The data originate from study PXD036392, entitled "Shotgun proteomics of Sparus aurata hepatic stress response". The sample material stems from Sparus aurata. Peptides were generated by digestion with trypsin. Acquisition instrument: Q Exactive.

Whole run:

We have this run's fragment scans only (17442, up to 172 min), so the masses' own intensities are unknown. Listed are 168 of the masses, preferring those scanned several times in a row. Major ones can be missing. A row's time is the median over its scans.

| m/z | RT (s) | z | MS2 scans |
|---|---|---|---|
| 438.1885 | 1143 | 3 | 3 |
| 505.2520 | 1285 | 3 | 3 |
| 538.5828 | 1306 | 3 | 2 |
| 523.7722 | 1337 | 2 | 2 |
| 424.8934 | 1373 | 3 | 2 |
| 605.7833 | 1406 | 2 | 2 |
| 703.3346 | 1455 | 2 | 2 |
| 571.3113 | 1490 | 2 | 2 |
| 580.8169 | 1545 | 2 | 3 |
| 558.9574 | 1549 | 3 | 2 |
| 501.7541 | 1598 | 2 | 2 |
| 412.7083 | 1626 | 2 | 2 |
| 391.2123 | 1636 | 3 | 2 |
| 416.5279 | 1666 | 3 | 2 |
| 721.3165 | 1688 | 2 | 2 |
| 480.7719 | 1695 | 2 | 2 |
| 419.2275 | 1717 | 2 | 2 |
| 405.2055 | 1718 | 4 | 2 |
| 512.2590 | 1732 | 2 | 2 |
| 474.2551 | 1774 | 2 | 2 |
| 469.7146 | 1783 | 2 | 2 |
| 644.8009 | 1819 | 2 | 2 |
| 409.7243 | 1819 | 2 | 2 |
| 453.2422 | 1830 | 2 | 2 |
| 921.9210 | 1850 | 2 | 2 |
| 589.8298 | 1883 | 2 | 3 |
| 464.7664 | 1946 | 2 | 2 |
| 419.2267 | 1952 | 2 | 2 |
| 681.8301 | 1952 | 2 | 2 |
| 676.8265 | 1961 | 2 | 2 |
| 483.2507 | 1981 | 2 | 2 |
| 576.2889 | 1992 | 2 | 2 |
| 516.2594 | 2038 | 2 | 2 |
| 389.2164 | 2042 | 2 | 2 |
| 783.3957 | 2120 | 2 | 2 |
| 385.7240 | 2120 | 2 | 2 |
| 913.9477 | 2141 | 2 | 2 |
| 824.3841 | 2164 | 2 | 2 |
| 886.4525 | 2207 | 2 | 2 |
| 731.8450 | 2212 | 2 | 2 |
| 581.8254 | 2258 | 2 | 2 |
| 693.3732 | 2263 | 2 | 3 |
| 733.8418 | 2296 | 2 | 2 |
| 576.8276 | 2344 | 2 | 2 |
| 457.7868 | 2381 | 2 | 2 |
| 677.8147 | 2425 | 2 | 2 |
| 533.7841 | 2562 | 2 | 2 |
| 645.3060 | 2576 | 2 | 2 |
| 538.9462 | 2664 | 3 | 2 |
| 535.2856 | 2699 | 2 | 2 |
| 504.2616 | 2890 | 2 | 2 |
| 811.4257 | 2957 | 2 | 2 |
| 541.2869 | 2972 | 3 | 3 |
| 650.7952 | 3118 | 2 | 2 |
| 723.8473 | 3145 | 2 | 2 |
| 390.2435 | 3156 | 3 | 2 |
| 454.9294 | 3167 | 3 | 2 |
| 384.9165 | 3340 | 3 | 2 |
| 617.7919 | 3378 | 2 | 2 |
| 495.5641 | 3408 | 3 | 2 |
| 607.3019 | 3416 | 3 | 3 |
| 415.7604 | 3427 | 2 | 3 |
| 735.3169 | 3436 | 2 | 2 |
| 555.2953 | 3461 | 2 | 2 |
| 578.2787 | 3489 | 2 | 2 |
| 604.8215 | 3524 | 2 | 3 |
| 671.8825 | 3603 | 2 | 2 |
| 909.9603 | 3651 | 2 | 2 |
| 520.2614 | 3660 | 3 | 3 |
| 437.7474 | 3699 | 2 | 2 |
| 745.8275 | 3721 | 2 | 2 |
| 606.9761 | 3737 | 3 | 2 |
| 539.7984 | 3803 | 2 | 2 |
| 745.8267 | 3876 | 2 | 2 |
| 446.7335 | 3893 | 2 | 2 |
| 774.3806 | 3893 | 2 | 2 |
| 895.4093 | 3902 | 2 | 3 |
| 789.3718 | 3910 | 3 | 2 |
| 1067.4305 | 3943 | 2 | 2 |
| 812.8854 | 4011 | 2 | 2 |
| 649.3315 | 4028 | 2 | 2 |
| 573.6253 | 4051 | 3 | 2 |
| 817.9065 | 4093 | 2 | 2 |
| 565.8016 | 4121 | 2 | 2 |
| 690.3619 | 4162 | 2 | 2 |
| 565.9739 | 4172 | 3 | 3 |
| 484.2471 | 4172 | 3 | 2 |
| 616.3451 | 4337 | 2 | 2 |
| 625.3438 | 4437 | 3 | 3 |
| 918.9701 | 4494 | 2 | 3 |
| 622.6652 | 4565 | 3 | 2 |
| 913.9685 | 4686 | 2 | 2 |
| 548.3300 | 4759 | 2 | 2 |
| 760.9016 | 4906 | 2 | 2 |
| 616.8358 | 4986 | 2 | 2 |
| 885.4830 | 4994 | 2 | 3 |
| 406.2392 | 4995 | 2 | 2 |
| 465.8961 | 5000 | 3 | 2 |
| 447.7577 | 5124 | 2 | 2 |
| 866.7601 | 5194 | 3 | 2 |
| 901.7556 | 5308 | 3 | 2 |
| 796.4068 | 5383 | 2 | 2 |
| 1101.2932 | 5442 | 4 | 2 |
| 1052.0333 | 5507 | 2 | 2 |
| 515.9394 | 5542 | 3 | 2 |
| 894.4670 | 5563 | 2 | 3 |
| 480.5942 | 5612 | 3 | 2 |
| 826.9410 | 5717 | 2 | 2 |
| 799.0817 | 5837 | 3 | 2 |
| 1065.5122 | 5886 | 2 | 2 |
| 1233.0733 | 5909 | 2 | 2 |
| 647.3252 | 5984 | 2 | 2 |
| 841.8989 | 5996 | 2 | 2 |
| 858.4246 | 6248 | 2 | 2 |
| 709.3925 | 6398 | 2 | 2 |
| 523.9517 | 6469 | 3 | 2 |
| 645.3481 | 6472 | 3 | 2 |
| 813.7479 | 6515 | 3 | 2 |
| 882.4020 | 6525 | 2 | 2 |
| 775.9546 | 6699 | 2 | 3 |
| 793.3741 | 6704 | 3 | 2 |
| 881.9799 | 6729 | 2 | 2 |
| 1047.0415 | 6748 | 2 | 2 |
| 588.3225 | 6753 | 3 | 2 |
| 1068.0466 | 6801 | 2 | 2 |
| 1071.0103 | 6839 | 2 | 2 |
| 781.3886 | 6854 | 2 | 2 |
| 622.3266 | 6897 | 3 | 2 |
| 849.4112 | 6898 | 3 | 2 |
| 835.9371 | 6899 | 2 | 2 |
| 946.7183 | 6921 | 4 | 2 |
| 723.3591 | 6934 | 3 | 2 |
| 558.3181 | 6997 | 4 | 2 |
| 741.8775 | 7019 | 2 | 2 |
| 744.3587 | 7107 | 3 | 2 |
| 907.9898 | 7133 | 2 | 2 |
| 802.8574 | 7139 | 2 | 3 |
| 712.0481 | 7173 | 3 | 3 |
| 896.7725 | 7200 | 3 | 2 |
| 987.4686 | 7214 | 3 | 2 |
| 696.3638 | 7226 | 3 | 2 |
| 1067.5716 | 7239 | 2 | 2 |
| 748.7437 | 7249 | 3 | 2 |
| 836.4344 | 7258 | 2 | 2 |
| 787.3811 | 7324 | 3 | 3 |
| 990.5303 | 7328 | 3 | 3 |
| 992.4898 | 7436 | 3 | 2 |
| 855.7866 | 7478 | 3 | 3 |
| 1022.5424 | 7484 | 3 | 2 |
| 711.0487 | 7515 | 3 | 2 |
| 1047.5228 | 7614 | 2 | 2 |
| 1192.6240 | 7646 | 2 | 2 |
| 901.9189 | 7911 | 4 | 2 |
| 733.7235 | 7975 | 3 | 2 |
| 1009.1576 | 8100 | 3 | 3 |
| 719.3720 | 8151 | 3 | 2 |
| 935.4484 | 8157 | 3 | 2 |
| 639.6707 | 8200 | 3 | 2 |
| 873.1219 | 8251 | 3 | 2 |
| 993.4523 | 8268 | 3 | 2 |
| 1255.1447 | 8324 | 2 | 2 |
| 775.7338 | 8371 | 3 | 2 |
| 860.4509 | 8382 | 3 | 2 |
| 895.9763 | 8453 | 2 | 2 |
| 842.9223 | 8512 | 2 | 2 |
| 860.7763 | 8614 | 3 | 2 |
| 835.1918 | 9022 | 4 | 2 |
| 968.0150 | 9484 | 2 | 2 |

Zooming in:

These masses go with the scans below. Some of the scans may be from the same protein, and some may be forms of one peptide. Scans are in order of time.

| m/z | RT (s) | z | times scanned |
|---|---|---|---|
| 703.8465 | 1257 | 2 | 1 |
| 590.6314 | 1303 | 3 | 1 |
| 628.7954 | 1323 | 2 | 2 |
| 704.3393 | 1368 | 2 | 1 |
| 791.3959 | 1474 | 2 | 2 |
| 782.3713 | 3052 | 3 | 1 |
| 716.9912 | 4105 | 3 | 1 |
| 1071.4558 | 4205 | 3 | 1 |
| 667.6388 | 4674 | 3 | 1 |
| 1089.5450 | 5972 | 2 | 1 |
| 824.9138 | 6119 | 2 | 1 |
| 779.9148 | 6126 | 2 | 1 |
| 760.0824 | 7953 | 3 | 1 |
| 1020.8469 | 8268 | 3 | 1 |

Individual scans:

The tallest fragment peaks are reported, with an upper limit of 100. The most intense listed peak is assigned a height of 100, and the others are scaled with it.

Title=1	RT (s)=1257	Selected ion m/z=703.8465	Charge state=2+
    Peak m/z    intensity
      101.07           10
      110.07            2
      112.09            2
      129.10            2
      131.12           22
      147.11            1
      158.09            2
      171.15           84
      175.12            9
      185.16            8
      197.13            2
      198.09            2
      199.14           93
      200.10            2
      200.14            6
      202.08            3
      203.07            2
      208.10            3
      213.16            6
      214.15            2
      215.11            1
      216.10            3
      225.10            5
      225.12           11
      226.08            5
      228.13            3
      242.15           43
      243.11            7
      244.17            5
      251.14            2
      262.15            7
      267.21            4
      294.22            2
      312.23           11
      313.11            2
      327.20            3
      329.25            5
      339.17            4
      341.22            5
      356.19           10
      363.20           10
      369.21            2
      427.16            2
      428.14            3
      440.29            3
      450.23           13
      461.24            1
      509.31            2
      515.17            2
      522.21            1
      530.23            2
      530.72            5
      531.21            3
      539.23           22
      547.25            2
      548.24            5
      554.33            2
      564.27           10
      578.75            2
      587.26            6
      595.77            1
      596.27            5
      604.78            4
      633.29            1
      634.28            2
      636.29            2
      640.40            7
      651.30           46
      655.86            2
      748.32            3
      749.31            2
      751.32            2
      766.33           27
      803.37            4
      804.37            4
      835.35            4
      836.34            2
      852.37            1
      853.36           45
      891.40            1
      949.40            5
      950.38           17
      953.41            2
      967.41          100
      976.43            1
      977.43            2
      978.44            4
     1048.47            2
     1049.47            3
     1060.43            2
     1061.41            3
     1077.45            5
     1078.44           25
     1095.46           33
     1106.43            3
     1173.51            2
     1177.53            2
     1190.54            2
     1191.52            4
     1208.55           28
Match: VVLQNSDSNSTSR
Assignment confidence: high, 99%
From: Plakophilin 3b (LOC115579851, A0A671UC39)
Identified fragments: 101.07 = Q immonium, 112.09 = R-NH3 immonium, 158.09 = y1-NH3, 171.15 = a2, 175.12 = y1, 185.16 = internal VL-CO, 199.14 = b2, 202.08 = internal NS, 203.07 = internal SD, 213.16 = internal VL, 214.15 = internal LQ-CO, 215.11 = internal QN-CO, 242.15 = internal LQ, 243.11 = internal QN, 262.15 = y2, 294.22 = b3-H2O, 312.23 = b3, 341.22 = internal VLQ, 356.19 = internal LQN, 363.20 = y3, 440.29 = b4, 450.23 = y4, 539.23 = y10-H2O(2+), 547.25 = y5-NH3, 548.24 = y10(2+), 554.33 = b5, 564.27 = y5, 595.77 = y11-H2O(2+), 596.27 = y11-NH3(2+), 604.78 = y11(2+), 633.29 = y6-H2O, 634.28 = y6-NH3, 651.30 = y6, 748.32 = y7-H2O, 749.31 = y7-NH3, 766.33 = y7, 835.35 = y8-H2O, 836.34 = y8-NH3, 853.36 = y8, 949.40 = y9-H2O, 950.38 = y9-NH3, 967.41 = y9, 1077.45 = y10-H2O, 1078.44 = y10-NH3, 1095.46 = y10, 1190.54 = y11-H2O, 1191.52 = y11-NH3, 1208.55 = y11
Probable co-eluting peptide: SQAAASTPTNASATTDGSSTER (3+, m/z 704.32): 216.10 = b2, 636.29 = y6, 751.32 = y7, 852.37 = y8, 953.41 = y9

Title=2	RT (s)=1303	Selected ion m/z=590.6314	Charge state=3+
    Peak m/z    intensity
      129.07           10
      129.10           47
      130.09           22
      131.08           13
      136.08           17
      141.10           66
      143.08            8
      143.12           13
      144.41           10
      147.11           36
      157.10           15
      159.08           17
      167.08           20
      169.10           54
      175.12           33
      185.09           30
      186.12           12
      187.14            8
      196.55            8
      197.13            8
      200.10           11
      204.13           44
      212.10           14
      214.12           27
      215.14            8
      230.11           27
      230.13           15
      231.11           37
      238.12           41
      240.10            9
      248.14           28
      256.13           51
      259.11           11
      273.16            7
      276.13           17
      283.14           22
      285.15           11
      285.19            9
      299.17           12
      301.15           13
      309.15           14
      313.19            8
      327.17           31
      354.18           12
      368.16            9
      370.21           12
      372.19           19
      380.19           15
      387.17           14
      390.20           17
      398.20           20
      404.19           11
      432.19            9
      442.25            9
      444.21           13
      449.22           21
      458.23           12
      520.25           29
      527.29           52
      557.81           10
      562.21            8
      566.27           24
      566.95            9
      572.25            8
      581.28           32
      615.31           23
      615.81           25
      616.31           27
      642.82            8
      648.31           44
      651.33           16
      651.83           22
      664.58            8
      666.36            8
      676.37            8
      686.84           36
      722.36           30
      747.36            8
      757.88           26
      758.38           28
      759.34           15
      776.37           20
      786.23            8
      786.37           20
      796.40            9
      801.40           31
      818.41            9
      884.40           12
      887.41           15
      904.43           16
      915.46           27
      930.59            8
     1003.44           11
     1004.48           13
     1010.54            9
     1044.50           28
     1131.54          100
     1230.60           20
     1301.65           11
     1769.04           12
Match: APSAAAAVSEGSRPQGEGK
Assignment confidence: high, 99%
From: Proline rich coiled-coil 2C (PRRC2C, A0A671UYW5)
Identified fragments: 129.10 = y1-H2O, 130.09 = y1-NH3, 131.08 = internal SA-CO, 141.10 = a2, 143.08 = internal AA, 147.11 = y1, 157.10 = internal PS-CO, 159.08 = internal SA, 167.08 = internal PS-H2O, 169.10 = b2, 185.09 = internal PS, 186.12 = y2-H2O, 204.13 = y2, 212.10 = internal SAA-H2O, 214.12 = internal AAA, 230.11 = internal SAA, 238.12 = b3-H2O, 256.13 = b3, 283.14 = internal PQG, 285.15 = internal AAAA, 299.17 = a4, 301.15 = internal SAAA, 309.15 = b4-H2O, 313.19 = internal AAAV, 327.17 = b4, 370.21 = a5, 372.19 = y4-H2O, 380.19 = b5-H2O, 390.20 = y4, 398.20 = b5, 458.23 = y9(2+), 566.27 = y11(2+), 566.95 = y18(3+), 615.31 = y6, 615.81 = y12(2+), 616.31 = y12(2+) M+1, 642.82 = y13-NH3(2+), 651.33 = y13(2+), 651.83 = y13(2+) M+1, 686.84 = y14(2+), 722.36 = y15(2+), 757.88 = y16(2+), 758.38 = y16(2+) M+1, 801.40 = y17(2+), 915.46 = y9, 1044.50 = y10, 1131.54 = y11, 1230.60 = y12, 1301.65 = y13
Probable co-eluting peptide: QFQQGAAGNMK (2+, m/z 590.28): 276.13 = b2, 404.19 = b3, 449.22 = y4, 520.25 = y5, 648.31 = y7, 776.37 = y8, 904.43 = y9

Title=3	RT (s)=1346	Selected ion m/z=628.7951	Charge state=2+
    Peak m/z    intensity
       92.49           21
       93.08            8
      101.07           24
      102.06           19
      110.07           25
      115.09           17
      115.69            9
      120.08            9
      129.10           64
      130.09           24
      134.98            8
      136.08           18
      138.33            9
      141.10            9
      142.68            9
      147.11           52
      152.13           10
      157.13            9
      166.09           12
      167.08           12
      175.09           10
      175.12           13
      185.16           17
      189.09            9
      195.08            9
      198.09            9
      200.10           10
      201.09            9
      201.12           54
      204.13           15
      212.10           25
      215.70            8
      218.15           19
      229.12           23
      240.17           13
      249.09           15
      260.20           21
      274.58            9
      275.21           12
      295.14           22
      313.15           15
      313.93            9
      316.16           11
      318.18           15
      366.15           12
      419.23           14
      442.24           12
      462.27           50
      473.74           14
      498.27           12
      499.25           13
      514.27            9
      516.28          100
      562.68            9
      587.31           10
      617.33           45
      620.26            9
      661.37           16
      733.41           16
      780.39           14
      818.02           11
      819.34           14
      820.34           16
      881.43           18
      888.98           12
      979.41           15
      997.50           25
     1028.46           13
Match: VEM(+15.99)TYTPTNGK
Assignment confidence: high, 99%
From: Isocitrate dehydrogenase [NADP] (IDH1, A0A671YFF8)
Identified fragments: 102.06 = E immonium, 129.10 = y1-H2O, 130.09 = y1-NH3, 136.08 = Y immonium, 147.11 = y1, 201.12 = a2, 204.13 = y2, 229.12 = b2, 295.14 = internal PTN-H2O, 313.15 = internal PTN, 318.18 = y3, 419.23 = y4, 498.27 = y5-H2O, 499.25 = y5-NH3, 516.28 = y5, 617.33 = y6, 780.39 = y7, 881.43 = y8

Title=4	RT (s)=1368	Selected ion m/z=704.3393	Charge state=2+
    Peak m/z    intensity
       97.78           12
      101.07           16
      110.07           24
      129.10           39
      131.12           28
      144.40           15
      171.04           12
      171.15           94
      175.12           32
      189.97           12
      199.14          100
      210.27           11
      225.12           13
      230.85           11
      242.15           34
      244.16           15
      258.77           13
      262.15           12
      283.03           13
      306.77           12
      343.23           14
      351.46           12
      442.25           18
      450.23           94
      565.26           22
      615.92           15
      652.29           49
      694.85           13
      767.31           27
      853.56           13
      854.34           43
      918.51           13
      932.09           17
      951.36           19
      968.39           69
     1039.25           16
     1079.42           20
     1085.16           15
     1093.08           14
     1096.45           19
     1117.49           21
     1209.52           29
Relative to scan 1, this peptide measures about 0.99 Da heavier. Recurring here: that scan's b2, y1, y2 and y4. Moved by the same mass: that scan's y5 to 565.26, y6 to 652.29, y7 to 767.31, y8 to 854.34, y9 to 968.39.
Match: VVLQNSDSN(+0.98)STSR
Assignment confidence: high, 99%
From: Plakophilin 3b (LOC115579851, A0A671UC39)
Identified fragments: 101.07 = Q immonium, 171.15 = a2, 175.12 = y1, 199.14 = b2, 242.15 = internal LQ, 262.15 = y2, 450.23 = y4, 565.26 = y5, 652.29 = y6, 767.31 = y7, 854.34 = y8, 951.36 = y9-NH3, 968.39 = y9, 1079.42 = y10-NH3, 1096.45 = y10, 1209.52 = y11

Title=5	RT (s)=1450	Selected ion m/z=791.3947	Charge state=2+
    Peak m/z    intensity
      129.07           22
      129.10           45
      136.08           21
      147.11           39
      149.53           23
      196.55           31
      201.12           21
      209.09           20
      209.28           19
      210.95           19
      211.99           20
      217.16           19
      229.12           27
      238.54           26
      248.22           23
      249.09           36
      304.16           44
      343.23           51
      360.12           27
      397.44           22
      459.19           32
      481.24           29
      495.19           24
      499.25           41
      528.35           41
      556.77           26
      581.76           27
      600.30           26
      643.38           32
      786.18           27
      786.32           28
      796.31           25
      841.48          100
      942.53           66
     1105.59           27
Against scan 3, this peptide measures about 325.20 Da heavier. Shared peaks include scan 3's b2 and y1. Moved by the same mass: scan 3's y3 to 643.38 (y6 here), y5 to 841.48 (y8 here), y6 to 942.53 (y9 here), y7 to 1105.59 (y10 here).
Match: VEM(+15.99)TYTPTN(+0.98)GKPVK
Assignment confidence: high, 99%
From: Isocitrate dehydrogenase [NADP] (IDH1, A0A671YFF8)
Identified fragments: 129.10 = y1-H2O, 136.08 = Y immonium, 147.11 = y1, 201.12 = a2, 229.12 = b2, 249.09 = internal M(+15.99)T, 343.23 = y3, 459.19 = b4-H2O, 499.25 = internal PTN(+0.98)GK, 528.35 = y5, 643.38 = y6, 841.48 = y8, 942.53 = y9, 1105.59 = y10

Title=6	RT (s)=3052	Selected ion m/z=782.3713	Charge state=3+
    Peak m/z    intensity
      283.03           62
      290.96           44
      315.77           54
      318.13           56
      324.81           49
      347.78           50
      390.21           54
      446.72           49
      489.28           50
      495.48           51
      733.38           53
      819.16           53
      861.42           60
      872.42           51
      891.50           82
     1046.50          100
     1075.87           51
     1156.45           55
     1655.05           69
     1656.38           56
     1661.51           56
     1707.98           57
Match: QQHYQQQGSTLGQEGWVGTGR
Assignment confidence: low, 60%
Runners-up: something else, low, 40%
From: Plakophilin 3b (LOC115579851, A0A671UC39), if the peptide is right
Identified fragments: 390.21 = y4, 489.28 = y5, 861.42 = y8, 1046.50 = y10

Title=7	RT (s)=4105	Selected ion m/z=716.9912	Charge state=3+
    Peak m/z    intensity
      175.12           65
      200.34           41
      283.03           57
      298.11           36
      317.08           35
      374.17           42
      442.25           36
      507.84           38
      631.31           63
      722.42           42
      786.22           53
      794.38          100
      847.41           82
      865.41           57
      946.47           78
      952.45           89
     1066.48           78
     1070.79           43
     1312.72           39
Match: VNEHTLDQEMSAYNNVER
Assignment confidence: fairly high, 90%
From: Vitellogenin domain-containing protein (pum2, A0A671W5P2)
Identified fragments: 175.12 = y1, 631.31 = y5, 794.38 = y6, 847.41 = y7-H2O, 865.41 = y7, 952.45 = y8, 1066.48 = b9

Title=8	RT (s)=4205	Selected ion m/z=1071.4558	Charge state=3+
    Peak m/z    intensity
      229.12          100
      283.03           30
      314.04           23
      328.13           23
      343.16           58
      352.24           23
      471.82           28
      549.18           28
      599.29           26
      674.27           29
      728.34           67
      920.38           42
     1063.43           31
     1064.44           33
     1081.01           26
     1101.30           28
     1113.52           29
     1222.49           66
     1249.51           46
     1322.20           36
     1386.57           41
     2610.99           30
Match: VEIGGDAQTTDGTEPSHMHYENDENYFR
Assignment confidence: low, 60%
Runners-up: something else, low, 40%
From: Galactocerebrosidase (GALC, A0A671XEL4), if the peptide is right
Identified fragments: 229.12 = b2, 343.16 = internal IGGD, 599.29 = y4, 728.34 = y5, 1063.43 = y17(2+), 1249.51 = y9, 1386.57 = y10

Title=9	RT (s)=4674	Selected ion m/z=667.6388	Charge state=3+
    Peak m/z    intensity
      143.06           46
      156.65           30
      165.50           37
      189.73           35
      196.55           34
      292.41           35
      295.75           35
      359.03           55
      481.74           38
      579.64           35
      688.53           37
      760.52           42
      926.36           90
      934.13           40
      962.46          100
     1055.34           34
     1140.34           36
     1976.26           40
Match: SHWQEEELPYQYTYK
Assignment confidence: low, 60%
Runners-up: something else, low, 40%
From: Plakophilin 3b (LOC115579851, A0A671UC39), if the peptide is right
Identified fragments: 481.74 = y7(2+), 926.36 = b7, 962.46 = y7

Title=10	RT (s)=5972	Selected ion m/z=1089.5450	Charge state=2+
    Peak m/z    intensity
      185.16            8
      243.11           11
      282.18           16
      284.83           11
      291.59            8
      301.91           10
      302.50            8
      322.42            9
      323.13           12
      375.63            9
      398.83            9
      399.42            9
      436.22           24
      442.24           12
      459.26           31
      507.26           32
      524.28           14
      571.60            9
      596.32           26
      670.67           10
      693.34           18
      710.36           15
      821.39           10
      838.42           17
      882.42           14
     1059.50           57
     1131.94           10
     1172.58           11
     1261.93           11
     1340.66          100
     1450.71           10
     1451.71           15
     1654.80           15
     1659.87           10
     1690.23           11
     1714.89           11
Match: QNPLAWQPALPETSGEPSQK
Assignment confidence: fairly high, 90%
From: Signal peptidase complex subunit 1 (SPCS1, A0A671W143)
Identified fragments: 243.11 = b2, 282.18 = internal PLA, 323.13 = b3-NH3, 436.22 = b4-NH3, 459.26 = y4, 507.26 = b5-NH3, 524.28 = b5, 596.32 = internal PLAWQ, 693.34 = b6-NH3, 710.36 = b6, 821.39 = b7-NH3, 838.42 = b7, 1059.50 = y10, 1172.58 = y11, 1340.66 = y13, 1450.71 = y14-H2O, 1451.71 = y14-NH3, 1654.80 = y15

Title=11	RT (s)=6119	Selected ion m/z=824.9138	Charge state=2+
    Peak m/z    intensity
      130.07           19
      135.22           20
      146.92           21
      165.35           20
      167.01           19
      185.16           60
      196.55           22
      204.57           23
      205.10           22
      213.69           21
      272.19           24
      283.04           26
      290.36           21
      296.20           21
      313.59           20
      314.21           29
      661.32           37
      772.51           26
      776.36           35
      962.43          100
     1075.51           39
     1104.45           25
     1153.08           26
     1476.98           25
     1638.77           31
Match: LVTMQIWDTAGQER selected as M+1
Assignment confidence: fairly high, 90%
Identified fragments: 185.16 = a2, 296.20 = b3-H2O, 314.21 = b3, 661.32 = y6, 776.36 = y7, 962.43 = y8, 1075.51 = y9

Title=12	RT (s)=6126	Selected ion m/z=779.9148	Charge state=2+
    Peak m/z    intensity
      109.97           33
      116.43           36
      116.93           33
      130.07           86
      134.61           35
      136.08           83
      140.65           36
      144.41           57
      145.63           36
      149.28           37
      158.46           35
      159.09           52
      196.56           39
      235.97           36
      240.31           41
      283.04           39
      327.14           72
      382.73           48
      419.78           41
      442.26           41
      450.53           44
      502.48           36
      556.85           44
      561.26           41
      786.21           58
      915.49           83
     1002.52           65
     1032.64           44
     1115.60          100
Match: WASVLSGVVVEQER
Assignment confidence: fairly high, 90%
From: Plakophilin 3b (LOC115579851, A0A671UC39)
Identified fragments: 159.09 = W immonium, 327.14 = b3-H2O, 561.26 = y4, 915.49 = y8, 1002.52 = y9, 1115.60 = y10

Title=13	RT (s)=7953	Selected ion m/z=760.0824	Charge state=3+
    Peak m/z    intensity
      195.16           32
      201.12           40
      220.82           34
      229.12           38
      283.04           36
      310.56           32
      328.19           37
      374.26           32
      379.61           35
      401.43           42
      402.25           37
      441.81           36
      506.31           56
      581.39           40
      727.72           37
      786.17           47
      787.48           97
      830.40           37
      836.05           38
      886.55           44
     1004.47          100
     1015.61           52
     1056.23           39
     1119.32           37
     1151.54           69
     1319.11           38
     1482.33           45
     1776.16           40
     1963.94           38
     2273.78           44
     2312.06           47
Match: VLHGVPALVQLFSSDNQAVQR
Assignment confidence: fairly high, 90%
From: Plakophilin 3b (LOC115579851, A0A671UC39)
Identified fragments: 402.25 = y3, 506.31 = b5, 787.48 = b8, 830.40 = y7, 886.55 = b9, 1004.47 = y9, 1151.54 = y10

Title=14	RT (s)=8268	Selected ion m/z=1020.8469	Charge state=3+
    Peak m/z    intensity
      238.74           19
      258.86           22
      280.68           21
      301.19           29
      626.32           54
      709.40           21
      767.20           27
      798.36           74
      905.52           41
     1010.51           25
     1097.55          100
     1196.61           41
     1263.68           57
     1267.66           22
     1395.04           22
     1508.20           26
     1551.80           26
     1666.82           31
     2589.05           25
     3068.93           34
Match: (-17.03)-QVLTQRPVTWATDADQAVSVIGDHQWR
Assignment confidence: fairly high, 90%
From: Galactocerebrosidase (GALC, A0A671XEL4)
Identified fragments: 626.32 = y4, 709.40 = b6, 798.36 = y6, 905.52 = b8, 1010.51 = y8, 1097.55 = y9, 1196.61 = y10, 1263.68 = b11, 1267.66 = y11

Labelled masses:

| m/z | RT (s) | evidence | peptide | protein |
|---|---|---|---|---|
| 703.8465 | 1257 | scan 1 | VVLQNSDSNSTSR | Plakophilin 3b (A0A671UC39) |
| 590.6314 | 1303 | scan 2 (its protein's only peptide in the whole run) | APSAAAAVSEGSRPQGEGK | PRRC2C (rests on one peptide) |
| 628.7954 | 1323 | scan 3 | VEM(+15.99)TYTPTNGK | IDH1 |
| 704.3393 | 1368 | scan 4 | VVLQNSDSN(+0.98)STSR | Plakophilin 3b (A0A671UC39) |
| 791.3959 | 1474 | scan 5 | VEM(+15.99)TYTPTN(+0.98)GKPVK | IDH1 |
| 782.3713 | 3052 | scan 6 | QQHYQQQGSTLGQEGWVGTGR (uncertain) | Plakophilin 3b (A0A671UC39), if the peptide is right |
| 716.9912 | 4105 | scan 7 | VNEHTLDQEMSAYNNVER | pum2 |
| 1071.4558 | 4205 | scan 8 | VEIGGDAQTTDGTEPSHMHYENDENYFR (uncertain) | GALC, if the peptide is right |
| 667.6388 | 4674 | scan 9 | SHWQEEELPYQYTYK (uncertain) | Plakophilin 3b (A0A671UC39), if the peptide is right |
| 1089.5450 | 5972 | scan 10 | QNPLAWQPALPETSGEPSQK | SPCS1 |
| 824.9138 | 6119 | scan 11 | LVTMQIWDTAGQER selected as M+1 | - |
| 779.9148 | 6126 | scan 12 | WASVLSGVVVEQER | Plakophilin 3b (A0A671UC39) |
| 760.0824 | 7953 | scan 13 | VLHGVPALVQLFSSDNQAVQR | Plakophilin 3b (A0A671UC39) |
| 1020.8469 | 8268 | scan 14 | (-17.03)-QVLTQRPVTWATDADQAVSVIGDHQWR | GALC |

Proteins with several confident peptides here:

- Scans 1, 4, 12 and 13: 3 peptides of Plakophilin 3b (LOC115579851, A0A671UC39). These scans cover residues 350-370, 592-604 and 621-634 of its 779 residues. Scans 6 and 9 may belong here too.
- Scans 3 and 5: 2 peptides of Isocitrate dehydrogenase [NADP] (IDH1, A0A671YFF8). These scans cover residues 158-171 of its 420 residues.